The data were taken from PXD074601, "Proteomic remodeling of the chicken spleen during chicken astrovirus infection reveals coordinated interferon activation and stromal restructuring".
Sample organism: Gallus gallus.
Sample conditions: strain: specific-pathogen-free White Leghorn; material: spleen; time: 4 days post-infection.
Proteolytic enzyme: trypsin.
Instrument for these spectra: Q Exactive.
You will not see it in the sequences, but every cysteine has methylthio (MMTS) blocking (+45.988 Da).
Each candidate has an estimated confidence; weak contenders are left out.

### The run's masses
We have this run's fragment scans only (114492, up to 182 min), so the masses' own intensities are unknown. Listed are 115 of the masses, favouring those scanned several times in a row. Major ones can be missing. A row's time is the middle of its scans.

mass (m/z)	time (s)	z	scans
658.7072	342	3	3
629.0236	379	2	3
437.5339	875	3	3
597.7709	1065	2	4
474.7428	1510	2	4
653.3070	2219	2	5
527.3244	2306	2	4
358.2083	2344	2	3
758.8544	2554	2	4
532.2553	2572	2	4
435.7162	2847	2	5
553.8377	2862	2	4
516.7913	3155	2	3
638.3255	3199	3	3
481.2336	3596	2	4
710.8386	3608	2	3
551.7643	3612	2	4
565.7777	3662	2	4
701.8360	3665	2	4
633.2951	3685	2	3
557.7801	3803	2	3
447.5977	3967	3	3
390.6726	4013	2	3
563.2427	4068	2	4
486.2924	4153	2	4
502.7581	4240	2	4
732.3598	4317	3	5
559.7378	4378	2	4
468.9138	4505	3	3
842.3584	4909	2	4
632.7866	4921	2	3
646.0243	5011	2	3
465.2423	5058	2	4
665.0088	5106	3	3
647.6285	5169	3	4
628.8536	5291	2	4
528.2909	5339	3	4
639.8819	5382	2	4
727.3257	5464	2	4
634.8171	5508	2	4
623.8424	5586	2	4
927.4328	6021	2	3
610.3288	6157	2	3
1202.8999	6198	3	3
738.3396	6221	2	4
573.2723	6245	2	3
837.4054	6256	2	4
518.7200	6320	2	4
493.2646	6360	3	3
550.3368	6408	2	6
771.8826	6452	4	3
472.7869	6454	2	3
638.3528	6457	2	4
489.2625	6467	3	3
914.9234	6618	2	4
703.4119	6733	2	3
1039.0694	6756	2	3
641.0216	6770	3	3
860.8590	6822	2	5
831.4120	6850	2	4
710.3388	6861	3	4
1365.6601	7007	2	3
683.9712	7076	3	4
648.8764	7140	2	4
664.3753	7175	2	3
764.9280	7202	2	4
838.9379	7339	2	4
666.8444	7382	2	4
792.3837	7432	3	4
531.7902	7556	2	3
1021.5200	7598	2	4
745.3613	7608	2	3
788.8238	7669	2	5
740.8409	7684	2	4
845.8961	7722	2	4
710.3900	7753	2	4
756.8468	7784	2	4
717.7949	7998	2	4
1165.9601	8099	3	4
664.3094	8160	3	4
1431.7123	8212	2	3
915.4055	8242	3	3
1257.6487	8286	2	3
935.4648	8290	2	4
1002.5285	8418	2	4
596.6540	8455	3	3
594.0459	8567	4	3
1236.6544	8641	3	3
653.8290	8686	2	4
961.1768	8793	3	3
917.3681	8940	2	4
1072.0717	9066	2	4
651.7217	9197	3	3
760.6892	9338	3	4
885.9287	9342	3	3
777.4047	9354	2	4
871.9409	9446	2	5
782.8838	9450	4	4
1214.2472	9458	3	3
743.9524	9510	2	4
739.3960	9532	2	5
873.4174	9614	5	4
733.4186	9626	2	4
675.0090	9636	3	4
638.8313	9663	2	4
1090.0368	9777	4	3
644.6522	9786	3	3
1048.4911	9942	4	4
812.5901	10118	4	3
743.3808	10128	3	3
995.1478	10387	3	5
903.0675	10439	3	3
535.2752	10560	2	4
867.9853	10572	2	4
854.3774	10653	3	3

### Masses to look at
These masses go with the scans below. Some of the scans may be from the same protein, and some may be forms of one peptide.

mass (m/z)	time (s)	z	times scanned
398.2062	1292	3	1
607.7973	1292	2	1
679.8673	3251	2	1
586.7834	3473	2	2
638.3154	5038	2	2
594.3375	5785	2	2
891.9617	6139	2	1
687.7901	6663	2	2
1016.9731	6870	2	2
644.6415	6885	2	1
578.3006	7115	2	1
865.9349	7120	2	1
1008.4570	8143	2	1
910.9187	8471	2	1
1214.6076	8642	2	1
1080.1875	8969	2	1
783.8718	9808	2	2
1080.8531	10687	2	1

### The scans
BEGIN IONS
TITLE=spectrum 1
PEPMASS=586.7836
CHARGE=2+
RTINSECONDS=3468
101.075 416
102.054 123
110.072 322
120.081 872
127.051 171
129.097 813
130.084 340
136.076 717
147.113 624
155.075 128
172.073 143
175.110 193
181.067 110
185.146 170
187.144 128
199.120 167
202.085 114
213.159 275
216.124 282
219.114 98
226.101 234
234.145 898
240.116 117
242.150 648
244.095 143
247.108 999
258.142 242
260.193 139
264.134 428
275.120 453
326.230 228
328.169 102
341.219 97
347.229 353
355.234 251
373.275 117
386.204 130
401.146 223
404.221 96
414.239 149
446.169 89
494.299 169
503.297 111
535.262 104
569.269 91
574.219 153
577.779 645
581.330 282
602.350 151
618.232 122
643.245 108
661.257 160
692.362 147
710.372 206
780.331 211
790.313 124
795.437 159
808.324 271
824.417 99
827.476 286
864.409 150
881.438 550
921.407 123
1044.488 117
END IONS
Interpretation: QYGNESFLSK
Est. probability: 99%
Interpreted peaks:
- 147.113: y1 +K
- 234.145: y2 +S
- 347.229: y3 +L
- 494.299: y4 +F
- 581.330: y5 +S
- 710.372: y6 +E
- 824.417: y7 +N
- 881.438: y8 +G
- 130.084: y1-17
- 692.362: y6-18
- 864.409: y8-17
- 446.169: b4-17
- 574.219: b5-18
- 661.257: b6-18
- 808.324: b7-18
- 921.407: b8-18
- 264.134: a2
- 577.779: parent-18^2+
- 172.073: int(GN)
- 244.095: int(NE)
- 102.054: imm E
- 120.081: imm F
- 136.076: imm Y

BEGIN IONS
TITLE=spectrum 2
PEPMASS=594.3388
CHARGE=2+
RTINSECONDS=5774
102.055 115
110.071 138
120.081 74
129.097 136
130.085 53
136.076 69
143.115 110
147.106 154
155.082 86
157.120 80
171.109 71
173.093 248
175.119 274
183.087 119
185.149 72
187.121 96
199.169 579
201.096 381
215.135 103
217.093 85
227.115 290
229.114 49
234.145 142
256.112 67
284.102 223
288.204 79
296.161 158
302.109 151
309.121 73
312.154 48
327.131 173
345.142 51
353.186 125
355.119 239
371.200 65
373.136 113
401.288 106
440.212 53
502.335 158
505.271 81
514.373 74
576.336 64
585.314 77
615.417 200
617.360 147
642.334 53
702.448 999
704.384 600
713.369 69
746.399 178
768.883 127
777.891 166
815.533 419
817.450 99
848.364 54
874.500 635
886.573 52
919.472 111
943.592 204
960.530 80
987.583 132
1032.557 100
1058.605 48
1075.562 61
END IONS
Interpretation: EDGAISTILIR
Est. probability: 90%
Interpreted peaks:
- 175.119: y1 +R
- 288.204: y2 +I
- 401.288: y3 +L
- 514.373: y4 +I
- 615.417: y5 +T
- 702.448: y6 +S
- 815.533: y7 +I
- 886.573: y8 +A
- 943.592: y9 +G
- 373.136: b4
- 102.055: a1
- 345.142: a4

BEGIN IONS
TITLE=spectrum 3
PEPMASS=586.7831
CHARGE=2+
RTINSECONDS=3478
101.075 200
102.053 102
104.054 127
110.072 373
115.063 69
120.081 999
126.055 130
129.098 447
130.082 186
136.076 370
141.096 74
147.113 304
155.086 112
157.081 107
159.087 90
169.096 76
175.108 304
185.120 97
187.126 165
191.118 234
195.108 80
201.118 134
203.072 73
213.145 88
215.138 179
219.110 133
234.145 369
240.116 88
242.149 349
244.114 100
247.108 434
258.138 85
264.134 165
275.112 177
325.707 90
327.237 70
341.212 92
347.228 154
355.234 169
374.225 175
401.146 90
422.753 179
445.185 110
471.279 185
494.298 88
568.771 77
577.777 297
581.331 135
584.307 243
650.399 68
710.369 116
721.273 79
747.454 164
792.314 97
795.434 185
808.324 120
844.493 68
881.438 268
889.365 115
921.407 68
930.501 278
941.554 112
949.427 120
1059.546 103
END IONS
Same precursor as scan 1 and at about the same time. Shared peaks include scan 1's y1, y2, y3, y4, y5, y6 and y8.
Interpretation: QYGNESFLSK
Est. probability: 99%
Interpreted peaks:
- 147.113: y1 +K
- 234.145: y2 +S
- 347.228: y3 +L
- 494.298: y4 +F
- 581.331: y5 +S
- 710.369: y6 +E
- 881.438: y8 +GN
- 445.185: b4-18
- 808.324: b7-18
- 921.407: b8-18
- 264.134: a2
- 577.777: parent-18^2+
- 120.081: imm F
- 136.076: imm Y

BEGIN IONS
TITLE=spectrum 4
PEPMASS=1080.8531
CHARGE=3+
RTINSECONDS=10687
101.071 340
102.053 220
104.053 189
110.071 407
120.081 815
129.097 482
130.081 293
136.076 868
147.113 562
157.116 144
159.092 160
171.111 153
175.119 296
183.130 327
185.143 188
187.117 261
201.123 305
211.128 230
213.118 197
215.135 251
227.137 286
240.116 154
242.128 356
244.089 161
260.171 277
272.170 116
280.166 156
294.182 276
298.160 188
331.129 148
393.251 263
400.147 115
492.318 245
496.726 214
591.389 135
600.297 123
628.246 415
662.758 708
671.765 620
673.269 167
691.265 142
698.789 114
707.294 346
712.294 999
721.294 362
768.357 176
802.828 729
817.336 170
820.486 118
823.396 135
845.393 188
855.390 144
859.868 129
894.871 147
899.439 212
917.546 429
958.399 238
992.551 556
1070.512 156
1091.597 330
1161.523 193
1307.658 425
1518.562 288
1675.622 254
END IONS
Interpretation: LTPPTLEEMGHCNSVYLSEVGDTQVVVFK selected as M+2
Est. probability: 70%
Close rivals: LTPPTLEEMGHCN[Deamidated]SVYLSEVGDTQVVVFK selected as M+1 (prob. 20%)
Interpreted peaks, assuming the first:
- 147.113: y1 +K
- 294.182: y2 +F
- 393.251: y3 +V
- 492.318: y4 +V
- 591.389: y5 +V
- 820.486: y7 +TQ
- 992.551: y9 +GD
- 1091.597: y10 +V
- 1307.658: y12 +SE
- 215.135: b2 +LT
- 101.071: imm Q
- 104.053: imm M
- 110.071: imm H
- 120.081: imm F
- 136.076: imm Y

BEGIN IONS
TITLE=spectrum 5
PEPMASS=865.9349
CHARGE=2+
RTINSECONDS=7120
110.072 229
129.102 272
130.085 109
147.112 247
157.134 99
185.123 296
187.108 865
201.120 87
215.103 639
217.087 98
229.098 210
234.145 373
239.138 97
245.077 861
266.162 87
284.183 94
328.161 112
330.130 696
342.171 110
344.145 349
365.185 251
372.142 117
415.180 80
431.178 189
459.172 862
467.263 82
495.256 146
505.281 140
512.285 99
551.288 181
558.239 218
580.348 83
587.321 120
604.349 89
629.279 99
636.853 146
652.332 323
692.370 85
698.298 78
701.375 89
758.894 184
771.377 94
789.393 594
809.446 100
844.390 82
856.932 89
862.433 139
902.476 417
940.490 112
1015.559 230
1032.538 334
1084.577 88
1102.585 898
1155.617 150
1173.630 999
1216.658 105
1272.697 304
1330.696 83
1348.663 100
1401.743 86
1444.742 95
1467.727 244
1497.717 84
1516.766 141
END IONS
Interpretation: DVDEVASLLHTSVMSK
Est. probability: 99%
Interpreted peaks:
- 147.112: y1 +K
- 234.145: y2 +S
- 365.185: y3 +M
- 551.288: y5 +SV
- 652.332: y6 +T
- 789.393: y7 +H
- 902.476: y8 +L
- 1015.559: y9 +L
- 1102.585: y10 +S
- 1173.630: y11 +A
- 587.321: y11^2+
- 1272.697: y12 +V
- 636.853: y12^2+
- 1401.743: y13 +E
- 701.375: y13^2+
- 1516.766: y14 +D
- 758.894: y14^2+
- 215.103: b2 +DV
- 330.130: b3 +D
- 459.172: b4 +E
- 558.239: b5 +V
- 629.279: b6 +A
- 1497.717: b14
- 129.102: y1-18
- 130.085: y1-17
- 771.377: y7-18
- 1084.577: y10-18
- 1155.617: y11-18
- 692.370: y13-18^2+
- 698.298: b7-18
- 1348.663: b13-18
- 187.108: a2
- 431.178: a4
- 856.932: parent-18^2+
- 245.077: int(DE)
- 344.145: int(VDE)
- 415.180: int(DEVA)
- 110.072: imm H
Likely interfering peptide: LAVNNIAGIEEVNMIK [z=2] - y4 505.281, b5 512.285, y5 604.349, y7 862.433, y9 1032.538, y11 1216.658, y12 1330.696, y13 1444.742

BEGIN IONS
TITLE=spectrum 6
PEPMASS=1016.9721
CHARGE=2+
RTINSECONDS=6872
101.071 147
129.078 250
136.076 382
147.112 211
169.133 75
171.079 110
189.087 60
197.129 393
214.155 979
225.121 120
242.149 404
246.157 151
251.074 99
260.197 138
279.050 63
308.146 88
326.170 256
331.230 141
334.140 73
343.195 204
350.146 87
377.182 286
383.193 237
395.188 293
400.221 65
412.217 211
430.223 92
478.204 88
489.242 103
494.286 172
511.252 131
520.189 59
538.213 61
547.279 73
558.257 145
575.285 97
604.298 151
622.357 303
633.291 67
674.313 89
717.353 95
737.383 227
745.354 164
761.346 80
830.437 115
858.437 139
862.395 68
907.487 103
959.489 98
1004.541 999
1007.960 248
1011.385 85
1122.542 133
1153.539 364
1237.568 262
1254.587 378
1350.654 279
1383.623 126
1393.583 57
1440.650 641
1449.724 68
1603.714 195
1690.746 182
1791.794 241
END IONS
Interpretation: QITSYGETCPGLDQYAIK
Est. probability: 99%
Interpreted peaks:
- 147.112: y1 +K
- 260.197: y2 +I
- 331.230: y3 +A
- 622.357: y5 +QY
- 737.383: y6 +D
- 907.487: y8 +GL
- 1004.541: y9 +P
- 1153.539: y10 +C
- 1254.587: y11 +T
- 1383.623: y12 +E
- 1440.650: y13 +G
- 1603.714: y14 +Y
- 1690.746: y15 +S
- 1791.794: y16 +T
- 242.149: b2 +QI
- 343.195: b3 +T
- 1237.568: y11-17
- 225.121: b2-17
- 326.170: b3-17
- 412.217: b4-18
- 575.285: b5-18
- 633.291: b6-17
- 761.346: b7-18
- 862.395: b8-18
- 1011.385: b9-18
- 1393.583: b13-18
- 101.071: a1
- 214.155: a2
- 1007.960: parent-18^2+
- 189.087: int(TS)
- 383.193: int(PGLD)
- 511.252: int(PGLDQ)
- 674.313: int(PGLDQY)
- 136.076: imm Y
Likely interfering peptide: CEDTSVIDYELIDQDAR [z=2] - y2 246.157, y4 489.242, y6 717.353, y7 830.437, y9 1122.542, y11 1350.654, y12 1449.724

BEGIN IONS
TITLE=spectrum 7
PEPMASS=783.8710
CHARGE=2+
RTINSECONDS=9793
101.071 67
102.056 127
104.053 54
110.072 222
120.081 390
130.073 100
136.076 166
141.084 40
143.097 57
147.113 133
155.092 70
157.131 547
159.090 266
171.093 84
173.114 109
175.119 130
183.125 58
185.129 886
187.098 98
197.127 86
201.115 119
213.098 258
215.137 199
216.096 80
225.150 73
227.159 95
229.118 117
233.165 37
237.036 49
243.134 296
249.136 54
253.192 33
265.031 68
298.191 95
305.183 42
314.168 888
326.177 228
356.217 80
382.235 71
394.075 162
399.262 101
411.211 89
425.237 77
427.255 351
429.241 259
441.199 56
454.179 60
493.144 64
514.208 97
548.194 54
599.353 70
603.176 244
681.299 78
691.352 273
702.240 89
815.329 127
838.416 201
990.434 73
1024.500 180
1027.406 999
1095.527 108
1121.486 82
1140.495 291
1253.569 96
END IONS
Interpretation: ALEILPDLVCCSAK
Est. probability: 99%
Interpreted peaks:
- 147.113: y1 +K
- 305.183: y3 +SA
- 454.179: y4 +C
- 603.176: y5 +C
- 702.240: y6 +V
- 815.329: y7 +L
- 1027.406: y9 +PD
- 514.208: y9^2+
- 1140.495: y10 +L
- 1253.569: y11 +I
- 185.129: b2 +AL
- 314.168: b3 +E
- 427.255: b4 +I
- 157.131: a2
- 399.262: a4
- 215.137: int(LE-28)
- 229.118: int(DL)
- 237.036: int(CS)
- 243.134: int(LE)
- 356.217: int(LEI)
- 425.237: int(PDLV)
- 102.056: imm E

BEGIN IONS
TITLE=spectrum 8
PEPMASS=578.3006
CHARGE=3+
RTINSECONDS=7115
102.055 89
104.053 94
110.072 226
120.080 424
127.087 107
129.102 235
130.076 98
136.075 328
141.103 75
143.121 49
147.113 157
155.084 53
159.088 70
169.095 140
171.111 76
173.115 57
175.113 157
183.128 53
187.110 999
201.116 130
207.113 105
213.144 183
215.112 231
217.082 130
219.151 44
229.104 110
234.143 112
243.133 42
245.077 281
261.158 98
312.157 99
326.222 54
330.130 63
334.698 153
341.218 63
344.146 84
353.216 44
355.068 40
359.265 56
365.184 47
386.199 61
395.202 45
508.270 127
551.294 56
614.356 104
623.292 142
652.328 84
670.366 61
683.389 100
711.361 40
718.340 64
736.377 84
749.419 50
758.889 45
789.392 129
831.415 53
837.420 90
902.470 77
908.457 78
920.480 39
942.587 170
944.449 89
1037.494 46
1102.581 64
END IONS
Interpretation: DVDEVASLLHTSVMSK selected as M+2
Est. probability: 90%
Interpreted peaks:
- 147.113: y1 +K
- 234.143: y2 +S
- 365.184: y3 +M
- 551.294: y5 +SV
- 652.328: y6 +T
- 789.392: y7 +H
- 395.202: y7^2+
- 902.470: y8 +L
- 1102.581: y10 +SL
- 758.889: y14^2+
- 330.130: b3 +DVD
- 129.102: y1-18
- 386.199: y7-18^2+
- 187.110: a2
- 344.146: int(VDE)
- 102.055: imm E
- 104.053: imm M
- 110.072: imm H

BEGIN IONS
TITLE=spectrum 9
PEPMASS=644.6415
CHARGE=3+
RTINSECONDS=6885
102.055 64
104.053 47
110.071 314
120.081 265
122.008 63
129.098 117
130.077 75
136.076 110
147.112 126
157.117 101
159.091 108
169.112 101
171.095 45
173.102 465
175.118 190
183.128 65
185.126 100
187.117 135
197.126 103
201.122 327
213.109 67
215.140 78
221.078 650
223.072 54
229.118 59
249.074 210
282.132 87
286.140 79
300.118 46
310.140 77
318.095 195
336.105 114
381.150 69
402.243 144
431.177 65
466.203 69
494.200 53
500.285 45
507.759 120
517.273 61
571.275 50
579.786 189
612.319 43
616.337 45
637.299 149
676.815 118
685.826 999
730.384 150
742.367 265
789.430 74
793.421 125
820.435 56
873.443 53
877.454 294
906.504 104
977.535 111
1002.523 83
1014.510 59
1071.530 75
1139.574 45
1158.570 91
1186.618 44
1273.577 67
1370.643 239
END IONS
Interpretation: CVSILPDSGHFNVDNIR
Est. probability: 99%
Interpreted peaks:
- 175.118: y1 +R
- 402.243: y3 +NI
- 517.273: y4 +D
- 616.337: y5 +V
- 730.384: y6 +N
- 877.454: y7 +F
- 1014.510: y8 +H
- 507.759: y8^2+
- 1071.530: y9 +G
- 1158.570: y10 +S
- 579.786: y10^2+
- 637.299: y11^2+ +D
- 1370.643: y12 +P
- 685.826: y12^2+
- 742.367: y13^2+ +L
- 249.074: b2 +CV
- 336.105: b3 +S
- 571.275: y10-17^2+
- 676.815: y12-18^2+
- 318.095: b3-18
- 431.177: b4-18
- 122.008: a1
- 221.078: a2
- 201.122: int(SI)
- 300.118: int(PDS)
- 494.200: int(PDSGH)
- 110.071: imm H
- 120.081: imm F

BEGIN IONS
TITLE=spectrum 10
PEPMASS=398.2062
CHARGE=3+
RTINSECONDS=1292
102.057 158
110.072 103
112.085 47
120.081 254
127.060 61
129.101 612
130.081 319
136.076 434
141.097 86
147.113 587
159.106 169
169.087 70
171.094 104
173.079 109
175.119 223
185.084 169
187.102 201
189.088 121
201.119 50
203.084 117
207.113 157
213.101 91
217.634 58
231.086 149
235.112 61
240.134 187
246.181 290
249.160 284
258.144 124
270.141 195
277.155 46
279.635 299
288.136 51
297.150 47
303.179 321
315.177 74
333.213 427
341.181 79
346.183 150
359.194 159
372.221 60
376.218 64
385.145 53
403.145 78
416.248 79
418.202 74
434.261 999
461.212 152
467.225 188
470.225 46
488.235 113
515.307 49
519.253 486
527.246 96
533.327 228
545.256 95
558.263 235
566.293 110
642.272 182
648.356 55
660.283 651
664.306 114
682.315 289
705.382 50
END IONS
Interpretation: KETEGDVTSVK
Est. probability: 99%
Interpreted peaks:
- 147.113: y1 +K
- 246.181: y2 +V
- 333.213: y3 +S
- 434.261: y4 +T
- 217.634: y4^2+
- 533.327: y5 +V
- 648.356: y6 +D
- 705.382: y7 +G
- 258.144: b2 +KE
- 359.194: b3 +T
- 488.235: b4 +E
- 545.256: b5 +G
- 660.283: b6 +D
- 129.101: y1-18
- 416.248: y4-18
- 240.134: b2-18
- 341.181: b3-18
- 171.094: b3-18^2+
- 470.225: b4-18
- 527.246: b5-18
- 642.272: b6-18
- 403.145: int(TEGD)

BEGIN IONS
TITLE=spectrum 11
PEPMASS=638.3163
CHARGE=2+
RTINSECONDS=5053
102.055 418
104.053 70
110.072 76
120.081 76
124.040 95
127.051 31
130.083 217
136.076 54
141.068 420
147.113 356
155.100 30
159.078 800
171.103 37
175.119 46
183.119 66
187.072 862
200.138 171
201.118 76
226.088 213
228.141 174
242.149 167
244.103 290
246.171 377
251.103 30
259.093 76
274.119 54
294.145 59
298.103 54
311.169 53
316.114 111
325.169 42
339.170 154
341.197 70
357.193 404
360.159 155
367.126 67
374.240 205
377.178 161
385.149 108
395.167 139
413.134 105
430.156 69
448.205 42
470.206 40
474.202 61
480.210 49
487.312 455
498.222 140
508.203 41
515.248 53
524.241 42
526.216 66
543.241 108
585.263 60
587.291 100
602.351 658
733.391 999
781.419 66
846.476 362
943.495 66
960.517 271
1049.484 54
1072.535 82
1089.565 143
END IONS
Interpretation: GEENLMDLQVK
Est. probability: 99%
Interpreted peaks:
- 147.113: y1 +K
- 374.240: y3 +QV
- 602.351: y5 +DL
- 733.391: y6 +M
- 846.476: y7 +L
- 960.517: y8 +N
- 1089.565: y9 +E
- 187.072: b2 +GE
- 316.114: b3 +E
- 430.156: b4 +N
- 543.241: b5 +L
- 943.495: y8-17
- 1072.535: y9-17
- 298.103: b3-18
- 413.134: b4-17
- 526.216: b5-17
- 159.078: a2
- 515.248: a5
- 242.149: int(LQ)
- 259.093: int(EE)
- 360.159: int(LMD)
- 474.202: int(NLMD)
- 102.055: imm E
- 104.053: imm M

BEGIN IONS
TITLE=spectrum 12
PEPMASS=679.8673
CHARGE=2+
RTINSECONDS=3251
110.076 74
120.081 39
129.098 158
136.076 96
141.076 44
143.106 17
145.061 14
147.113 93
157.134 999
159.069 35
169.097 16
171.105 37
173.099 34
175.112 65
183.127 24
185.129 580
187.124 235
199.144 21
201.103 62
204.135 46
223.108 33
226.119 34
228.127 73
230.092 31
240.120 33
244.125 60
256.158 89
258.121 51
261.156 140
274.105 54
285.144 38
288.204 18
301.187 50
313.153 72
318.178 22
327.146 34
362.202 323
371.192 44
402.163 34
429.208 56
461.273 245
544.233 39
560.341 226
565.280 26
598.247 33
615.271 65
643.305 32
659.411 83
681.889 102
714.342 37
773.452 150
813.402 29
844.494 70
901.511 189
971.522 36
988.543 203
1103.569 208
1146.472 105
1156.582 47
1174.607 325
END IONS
Interpretation: AIADSGANVVVTGGK
Est. probability: 99%
Interpreted peaks:
- 147.113: y1 +K
- 204.135: y2 +G
- 261.156: y3 +G
- 362.202: y4 +T
- 461.273: y5 +V
- 560.341: y6 +V
- 659.411: y7 +V
- 773.452: y8 +N
- 844.494: y9 +A
- 901.511: y10 +G
- 988.543: y11 +S
- 1103.569: y12 +D
- 1174.607: y13 +A
- 185.129: b2 +AI
- 371.192: b4 +AD
- 971.522: y11-17
- 157.134: a2
- 145.061: int(SG)
- 199.144: int(VV)
- 274.105: int(ADS)

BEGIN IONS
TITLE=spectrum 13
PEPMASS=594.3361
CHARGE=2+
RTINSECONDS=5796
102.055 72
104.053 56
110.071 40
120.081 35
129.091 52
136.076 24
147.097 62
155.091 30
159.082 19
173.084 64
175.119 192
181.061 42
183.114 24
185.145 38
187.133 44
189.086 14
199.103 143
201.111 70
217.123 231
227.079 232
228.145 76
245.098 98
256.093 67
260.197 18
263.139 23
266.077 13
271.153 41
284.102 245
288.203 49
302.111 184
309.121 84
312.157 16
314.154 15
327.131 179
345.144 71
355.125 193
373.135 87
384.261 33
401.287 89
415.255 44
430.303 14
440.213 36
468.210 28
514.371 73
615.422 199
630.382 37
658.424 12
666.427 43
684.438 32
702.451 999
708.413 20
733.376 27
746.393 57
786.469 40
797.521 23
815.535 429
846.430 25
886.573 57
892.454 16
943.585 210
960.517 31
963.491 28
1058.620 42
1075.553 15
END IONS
Same precursor as scan 2 and at about the same time. The peaks in common include scan 2's y2, y3, y4, y5, y6, y7, y8 and y9.
Interpretation: EDGAISTILIR
Est. probability: 99%
Interpreted peaks:
- 175.119: y1 +R
- 288.203: y2 +I
- 401.287: y3 +L
- 514.371: y4 +I
- 615.422: y5 +T
- 702.451: y6 +S
- 815.535: y7 +I
- 886.573: y8 +A
- 943.585: y9 +G
- 1058.620: y10 +D
- 373.135: b4
- 384.261: y3-17
- 684.438: y6-18
- 797.521: y7-18
- 355.125: b4-18
- 468.210: b5-18
- 102.055: a1
- 189.086: int(ST)
- 415.255: int(ISTI)

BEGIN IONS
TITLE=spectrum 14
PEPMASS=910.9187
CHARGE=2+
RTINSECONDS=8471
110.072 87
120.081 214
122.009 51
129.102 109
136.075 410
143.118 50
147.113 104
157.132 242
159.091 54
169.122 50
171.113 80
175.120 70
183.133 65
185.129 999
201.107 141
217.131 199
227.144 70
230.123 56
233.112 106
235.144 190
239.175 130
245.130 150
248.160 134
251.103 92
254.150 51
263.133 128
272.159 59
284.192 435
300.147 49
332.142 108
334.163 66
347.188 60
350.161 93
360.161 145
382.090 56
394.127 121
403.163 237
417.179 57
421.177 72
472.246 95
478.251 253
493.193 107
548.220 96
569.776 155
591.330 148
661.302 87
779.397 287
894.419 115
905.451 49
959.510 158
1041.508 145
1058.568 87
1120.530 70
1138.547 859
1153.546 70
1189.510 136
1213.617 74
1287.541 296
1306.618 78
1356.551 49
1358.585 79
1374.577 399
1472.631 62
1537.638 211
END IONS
Interpretation: IAVYSCPFDGMITETK
Est. probability: 99%
Interpreted peaks:
- 147.113: y1 +K
- 248.160: y2 +T
- 478.251: y4 +TE
- 591.330: y5 +I
- 779.397: y7 +GM
- 894.419: y8 +D
- 1138.547: y10 +PF
- 569.776: y10^2+
- 1287.541: y11 +C
- 1374.577: y12 +S
- 1537.638: y13 +Y
- 185.129: b2 +IA
- 129.102: y1-18
- 1120.530: y10-18
- 157.132: a2
- 143.118: int(AV-28)
- 171.113: int(AV)
- 245.130: int(PF)
- 251.103: int(YS)
- 394.127: int(CPF)
- 417.179: int(PFDG)
- 548.220: int(PFDGM)
- 661.302: int(PFDGMI)
- 120.081: imm F
- 136.075: imm Y

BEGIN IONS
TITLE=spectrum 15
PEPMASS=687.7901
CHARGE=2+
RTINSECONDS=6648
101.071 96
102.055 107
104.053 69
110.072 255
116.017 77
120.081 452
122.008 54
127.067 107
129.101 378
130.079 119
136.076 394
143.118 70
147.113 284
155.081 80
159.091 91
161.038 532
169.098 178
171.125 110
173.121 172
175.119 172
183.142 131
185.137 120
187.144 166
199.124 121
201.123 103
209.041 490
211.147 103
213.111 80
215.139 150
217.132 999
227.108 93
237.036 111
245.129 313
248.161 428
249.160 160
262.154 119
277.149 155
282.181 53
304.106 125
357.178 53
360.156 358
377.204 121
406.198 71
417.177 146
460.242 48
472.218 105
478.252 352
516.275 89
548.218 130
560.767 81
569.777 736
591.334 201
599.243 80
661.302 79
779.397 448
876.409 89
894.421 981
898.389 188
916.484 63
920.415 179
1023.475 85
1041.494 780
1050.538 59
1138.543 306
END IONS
Compared with scan 14, this peptide measures about 446.26 Da lighter. Shared peaks include scan 14's y1, y2, y4, y5, y7, y8, y10 and y10^2+.
Interpretation: SCPFDGMITETK
Est. probability: 99%
Interpreted peaks:
- 147.113: y1 +K
- 248.161: y2 +T
- 377.204: y3 +E
- 478.252: y4 +T
- 591.334: y5 +I
- 779.397: y7 +GM
- 894.421: y8 +D
- 1041.494: y9 +F
- 1138.543: y10 +P
- 569.777: y10^2+
- 237.036: b2 +SC
- 129.101: y1-18
- 460.242: y4-18
- 876.409: y8-18
- 1023.475: y9-18
- 560.767: y10-18^2+
- 209.041: a2
- 187.144: int(IT-28)
- 215.139: int(IT)
- 217.132: int(PF-28)
- 245.129: int(PF)
- 360.156: int(PFD)
- 417.177: int(PFDG)
- 548.218: int(PFDGM)
- 661.302: int(PFDGMI)
- 102.055: imm E
- 104.053: imm M
- 120.081: imm F

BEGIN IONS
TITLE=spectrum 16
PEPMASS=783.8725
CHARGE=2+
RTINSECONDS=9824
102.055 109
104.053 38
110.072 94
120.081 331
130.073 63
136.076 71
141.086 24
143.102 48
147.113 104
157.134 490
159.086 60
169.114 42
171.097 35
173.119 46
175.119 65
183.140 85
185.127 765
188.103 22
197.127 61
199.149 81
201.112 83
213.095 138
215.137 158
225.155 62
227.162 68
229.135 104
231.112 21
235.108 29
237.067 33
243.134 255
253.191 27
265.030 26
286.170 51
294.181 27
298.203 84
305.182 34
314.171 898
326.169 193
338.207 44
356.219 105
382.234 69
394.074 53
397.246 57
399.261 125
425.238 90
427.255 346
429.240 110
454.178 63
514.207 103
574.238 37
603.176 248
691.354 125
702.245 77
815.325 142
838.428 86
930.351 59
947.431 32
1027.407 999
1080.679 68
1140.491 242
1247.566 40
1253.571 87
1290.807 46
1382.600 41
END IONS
The same precursor as scan 7. Recurring here: that scan's y4, y5, y6, y7, y9, y9^2+, y10 and y11.
Interpretation: ALEILPDLVCCSAK
Est. probability: 99%
Interpreted peaks:
- 147.113: y1 +K
- 305.182: y3 +SA
- 454.178: y4 +C
- 603.176: y5 +C
- 702.245: y6 +V
- 815.325: y7 +L
- 930.351: y8 +D
- 1027.407: y9 +P
- 514.207: y9^2+
- 1140.491: y10 +L
- 1253.571: y11 +I
- 185.127: b2 +AL
- 314.171: b3 +E
- 427.255: b4 +I
- 157.134: a2
- 399.261: a4
- 215.137: int(LE-28)
- 243.134: int(LE)
- 326.169: int(LPD)
- 338.207: int(LEI-18)
- 356.219: int(LEI)
- 425.238: int(PDLV)
- 574.238: int(PDLVC)
- 102.055: imm E

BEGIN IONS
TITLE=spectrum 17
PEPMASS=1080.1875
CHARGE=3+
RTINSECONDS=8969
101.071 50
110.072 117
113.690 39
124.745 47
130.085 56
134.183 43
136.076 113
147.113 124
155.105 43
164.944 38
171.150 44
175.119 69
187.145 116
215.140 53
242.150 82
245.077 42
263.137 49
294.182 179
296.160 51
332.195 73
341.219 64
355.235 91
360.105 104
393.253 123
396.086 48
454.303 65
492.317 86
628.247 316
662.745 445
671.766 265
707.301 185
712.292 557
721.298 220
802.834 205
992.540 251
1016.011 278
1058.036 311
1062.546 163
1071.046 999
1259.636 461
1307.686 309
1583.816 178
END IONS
Interpretation: LTPPTLEEMGHCNSVYLSEVGDTQVVVFK
Est. probability: 90%
Interpreted peaks:
- 147.113: y1 +K
- 294.182: y2 +F
- 393.253: y3 +V
- 492.317: y4 +V
- 992.540: y9
- 1307.686: y12 +SEV
- 1583.816: y14 +YL
- 215.140: b2 +LT
- 130.085: y1-17
- 187.145: a2
- 296.160: int(TPP)
- 101.071: imm Q
- 110.072: imm H
- 136.076: imm Y

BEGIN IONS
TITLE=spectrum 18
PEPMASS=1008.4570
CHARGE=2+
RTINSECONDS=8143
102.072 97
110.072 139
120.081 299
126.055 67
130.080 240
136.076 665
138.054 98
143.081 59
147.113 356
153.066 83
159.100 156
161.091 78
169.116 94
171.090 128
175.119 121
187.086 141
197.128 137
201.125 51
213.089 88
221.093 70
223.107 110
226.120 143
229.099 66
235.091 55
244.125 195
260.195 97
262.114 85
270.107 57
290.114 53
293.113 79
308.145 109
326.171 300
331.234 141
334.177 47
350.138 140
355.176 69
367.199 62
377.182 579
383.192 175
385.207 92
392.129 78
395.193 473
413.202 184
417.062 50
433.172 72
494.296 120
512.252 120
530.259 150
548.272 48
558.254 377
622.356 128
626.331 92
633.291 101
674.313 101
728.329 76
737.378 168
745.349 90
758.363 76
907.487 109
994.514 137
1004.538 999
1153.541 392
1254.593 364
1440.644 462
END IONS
Compared with scan 6, the neutral mass is about 17.03 Da lighter. The peaks in common include scan 6's y3, y5, y6, y8, y9, y10, y11 and y13. Moved by the same mass: that scan's b3 to 326.171.
Interpretation: [Gln->pyro-Glu]-QITSYGETCPGLDQYAIK
Est. probability: 99%
Interpreted peaks:
- 147.113: y1 +K
- 260.195: y2 +I
- 331.234: y3 +A
- 494.296: y4 +Y
- 622.356: y5 +Q
- 737.378: y6 +D
- 907.487: y8 +GL
- 1004.538: y9 +P
- 1153.541: y10 +C
- 1254.593: y11 +T
- 1440.644: y13 +GE
- 326.171: b3 +[Gln->pyro-Glu]-QIT
- 413.202: b4 +S
- 633.291: b6 +YG
- 395.193: b4-18
- 558.254: b5-18
- 197.128: a2
- 385.207: a4
- 221.093: int(YG)
- 383.192: int(PGLD)
- 674.313: int(PGLDQY)
- 136.076: imm Y

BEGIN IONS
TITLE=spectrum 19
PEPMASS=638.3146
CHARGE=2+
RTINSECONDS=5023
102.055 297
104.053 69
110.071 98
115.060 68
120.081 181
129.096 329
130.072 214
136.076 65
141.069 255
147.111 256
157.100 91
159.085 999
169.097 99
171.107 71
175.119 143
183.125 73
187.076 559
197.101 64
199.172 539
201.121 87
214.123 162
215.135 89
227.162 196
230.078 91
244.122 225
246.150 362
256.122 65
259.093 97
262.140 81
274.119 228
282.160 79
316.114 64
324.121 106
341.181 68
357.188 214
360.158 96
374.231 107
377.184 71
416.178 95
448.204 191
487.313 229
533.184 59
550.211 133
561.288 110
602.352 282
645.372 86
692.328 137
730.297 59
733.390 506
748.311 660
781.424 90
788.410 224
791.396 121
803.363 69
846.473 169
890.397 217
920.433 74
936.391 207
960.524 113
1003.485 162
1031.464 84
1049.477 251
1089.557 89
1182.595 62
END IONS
Same precursor as scan 11. Recurring here: that scan's b3, y1, y5, y6, y7, y8 and y9.
Interpretation: GEENLMDLQVK
Est. probability: 90%
Interpreted peaks:
- 147.111: y1 +K
- 602.352: y5
- 733.390: y6 +M
- 846.473: y7 +L
- 960.524: y8 +N
- 1089.557: y9 +E
- 316.114: b3 +GEE
- 102.055: imm E
- 104.053: imm M

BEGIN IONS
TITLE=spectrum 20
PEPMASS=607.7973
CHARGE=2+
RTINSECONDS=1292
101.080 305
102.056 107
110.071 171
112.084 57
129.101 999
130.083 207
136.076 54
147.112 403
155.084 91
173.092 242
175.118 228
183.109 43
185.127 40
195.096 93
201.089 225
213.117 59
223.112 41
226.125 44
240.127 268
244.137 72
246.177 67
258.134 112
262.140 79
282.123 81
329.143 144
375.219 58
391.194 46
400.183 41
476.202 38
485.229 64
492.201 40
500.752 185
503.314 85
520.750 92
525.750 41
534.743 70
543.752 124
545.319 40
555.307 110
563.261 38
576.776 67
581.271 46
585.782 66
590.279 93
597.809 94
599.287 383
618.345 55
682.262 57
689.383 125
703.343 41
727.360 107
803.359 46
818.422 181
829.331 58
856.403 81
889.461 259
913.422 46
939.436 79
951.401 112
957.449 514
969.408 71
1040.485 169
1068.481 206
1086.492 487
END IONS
Against scan 10, this peptide measures about 21.98 Da heavier. Shared peaks include that scan's y1 and y2. Moved by the same mass: scan 10's b6 to 682.262, y7 to 727.360.
Interpretation: KETEGDVTSVK with a sodium ion in place of a proton (+21.982 Da) (unlocalised)
Est. probability: 90%
Interpreted peaks:
- 147.112: y1 +K
- 246.177: y2 +V
- 727.360: y7
- 856.403: y8 +E
- 957.449: y9 +T
- 1086.492: y10 +E
- 543.752: y10^2+
- 682.262: b6
- 969.408: b9 +VTS
- 1068.481: b10 +V
- 534.743: b10^2+
- 129.101: y1-18
- 939.436: y9-18
- 951.401: b9-18
- 476.202: b9-18^2+
- 1040.485: a10
- 599.287: parent-17^2+
- 102.056: imm E

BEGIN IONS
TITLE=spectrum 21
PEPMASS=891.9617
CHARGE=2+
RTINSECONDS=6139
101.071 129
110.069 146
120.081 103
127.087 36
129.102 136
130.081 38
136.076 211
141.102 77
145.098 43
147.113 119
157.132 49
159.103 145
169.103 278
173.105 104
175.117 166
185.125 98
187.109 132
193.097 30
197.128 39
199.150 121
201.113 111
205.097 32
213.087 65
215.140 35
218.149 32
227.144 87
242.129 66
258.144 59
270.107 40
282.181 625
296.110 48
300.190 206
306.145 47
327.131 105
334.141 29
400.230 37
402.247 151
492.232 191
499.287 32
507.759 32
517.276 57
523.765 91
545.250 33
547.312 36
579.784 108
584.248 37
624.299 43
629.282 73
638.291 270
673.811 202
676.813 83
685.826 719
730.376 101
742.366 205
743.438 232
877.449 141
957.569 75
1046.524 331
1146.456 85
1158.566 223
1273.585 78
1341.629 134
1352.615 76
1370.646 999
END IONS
Against scan 9, this peptide measures about 148.99 Da lighter. Recurring here: that scan's y6, y7, y8^2+, y10, y10^2+, y12, y12^2+ and y13^2+. Moved by the same mass: that scan's b3 to 187.109 (b2 here).
Interpretation: VSILPDSGHFNVDNIR
Est. probability: 99%
Interpreted peaks:
- 175.117: y1 +R
- 402.247: y3 +NI
- 517.276: y4 +D
- 730.376: y6 +NV
- 877.449: y7 +F
- 507.759: y8^2+ +H
- 1158.566: y10 +SG
- 579.784: y10^2+
- 1273.585: y11 +D
- 1370.646: y12 +P
- 685.826: y12^2+
- 742.366: y13^2+ +L
- 187.109: b2 +VS
- 300.190: b3 +I
- 1352.615: y12-18
- 676.813: y12-18^2+
- 282.181: b3-18
- 213.087: int(PD)
- 110.069: imm H
- 120.081: imm F

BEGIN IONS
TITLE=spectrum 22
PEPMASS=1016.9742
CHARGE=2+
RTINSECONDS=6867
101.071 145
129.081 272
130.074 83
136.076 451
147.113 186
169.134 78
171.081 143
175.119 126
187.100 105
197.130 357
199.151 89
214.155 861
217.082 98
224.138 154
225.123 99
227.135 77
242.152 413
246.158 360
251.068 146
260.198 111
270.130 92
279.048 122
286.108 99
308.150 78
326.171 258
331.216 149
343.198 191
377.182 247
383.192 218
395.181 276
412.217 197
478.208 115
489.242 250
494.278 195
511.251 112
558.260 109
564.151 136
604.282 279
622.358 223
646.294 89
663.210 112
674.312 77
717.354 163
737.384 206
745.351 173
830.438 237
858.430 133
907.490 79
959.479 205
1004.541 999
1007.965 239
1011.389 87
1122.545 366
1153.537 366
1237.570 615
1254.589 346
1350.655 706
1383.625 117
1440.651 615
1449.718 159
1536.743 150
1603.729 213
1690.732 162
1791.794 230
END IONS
Same precursor as scan 6 and at about the same time. The peaks in common include scan 6's y9, y10, y11, y12, y13, y14, y15 and y16.
Interpretation: QITSYGETCPGLDQYAIK
Est. probability: 99%
Interpreted peaks:
- 147.113: y1 +K
- 260.198: y2 +I
- 622.358: y5 +QYA
- 737.384: y6 +D
- 907.490: y8 +GL
- 1004.541: y9 +P
- 1153.537: y10 +C
- 1254.589: y11 +T
- 1383.625: y12 +E
- 1440.651: y13 +G
- 1603.729: y14 +Y
- 1690.732: y15 +S
- 1791.794: y16 +T
- 242.152: b2 +QI
- 343.198: b3 +T
- 1237.570: y11-17
- 224.138: b2-18
- 225.123: b2-17
- 326.171: b3-17
- 412.217: b4-18
- 1011.389: b9-18
- 101.071: a1
- 214.155: a2
- 1007.965: parent-18^2+
- 383.192: int(PGLD)
- 511.251: int(PGLDQ)
- 674.312: int(PGLDQY)
- 136.076: imm Y
Likely interfering peptide: CEDTSVIDYELIDQDAR [z=2] - y1 175.119, y2 246.158, b2 279.048, y4 489.242, y6 717.354, y7 830.438, y8 959.479, y9 1122.545, y11 1350.655, y12 1449.718

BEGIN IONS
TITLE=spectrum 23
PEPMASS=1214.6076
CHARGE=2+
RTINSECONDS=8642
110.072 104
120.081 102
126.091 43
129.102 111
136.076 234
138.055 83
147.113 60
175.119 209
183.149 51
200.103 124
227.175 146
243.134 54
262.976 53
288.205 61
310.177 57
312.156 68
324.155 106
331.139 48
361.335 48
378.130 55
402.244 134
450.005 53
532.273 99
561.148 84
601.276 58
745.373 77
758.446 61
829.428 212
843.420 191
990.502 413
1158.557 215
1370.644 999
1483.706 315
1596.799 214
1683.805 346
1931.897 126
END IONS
Compared with scan 9, the neutral mass is about 496.30 Da heavier. Recurring here: that scan's y1, y3, y10 and y12. Shifted by that mass: that scan's b2 to 745.373 (b7 here).
Interpretation: LIAQACVSILPDSGHFNVDNIR
Est. probability: 90%
Interpreted peaks:
- 175.119: y1 +R
- 288.205: y2 +I
- 402.244: y3 +N
- 1158.557: y10
- 1370.644: y12 +PD
- 1483.706: y13 +L
- 1596.799: y14 +I
- 1931.897: y17 +CVS
- 227.175: b2 +LI
- 745.373: b7
- 200.103: int(AQ)
- 110.072: imm H
- 120.081: imm F

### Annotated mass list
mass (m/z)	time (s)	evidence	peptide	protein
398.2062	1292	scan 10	KETEGDVTSVK	CCT8
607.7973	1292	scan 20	KETEGDVTSVK and a sodium ion in place of a proton (+21.982 Da), position not fixed by the fragments	CCT8
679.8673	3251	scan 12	AIADSGANVVVTGGK	CCT8
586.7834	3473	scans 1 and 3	QYGNESFLSK	CCT8
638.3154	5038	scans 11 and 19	GEENLMDLQVK	CCT8
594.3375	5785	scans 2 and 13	EDGAISTILIR	CCT8
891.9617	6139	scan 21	VSILPDSGHFNVDNIR	CCT8
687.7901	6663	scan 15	SCPFDGMITETK	CCT8
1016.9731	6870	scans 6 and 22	QITSYGETCPGLDQYAIK	CCT8
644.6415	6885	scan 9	CVSILPDSGHFNVDNIR	CCT8
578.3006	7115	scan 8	DVDEVASLLHTSVMSK selected as M+2	CCT8
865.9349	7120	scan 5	DVDEVASLLHTSVMSK	CCT8
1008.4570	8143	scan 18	[Gln->pyro-Glu]-QITSYGETCPGLDQYAIK	CCT8
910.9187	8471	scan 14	IAVYSCPFDGMITETK	a variant or close relative of CCT8
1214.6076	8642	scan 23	LIAQACVSILPDSGHFNVDNIR	CCT8
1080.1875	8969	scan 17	LTPPTLEEMGHCNSVYLSEVGDTQVVVFK	CCT8
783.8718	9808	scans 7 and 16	ALEILPDLVCCSAK	CCT8
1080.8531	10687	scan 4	LTPPTLEEMGHCNSVYLSEVGDTQVVVFK selected as M+2 (uncertain)	CCT8

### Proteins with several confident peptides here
- Scans 1, 2, 3, 4, 5, 6, 7, 8, 9, 10, 11, 12, 13, 14, 15, 16, 17, 18, 19, 20, 21, 22 and 23: 14 peptides of T-complex protein 1 subunit theta (CCT8, Q6EE31) or of its close relatives.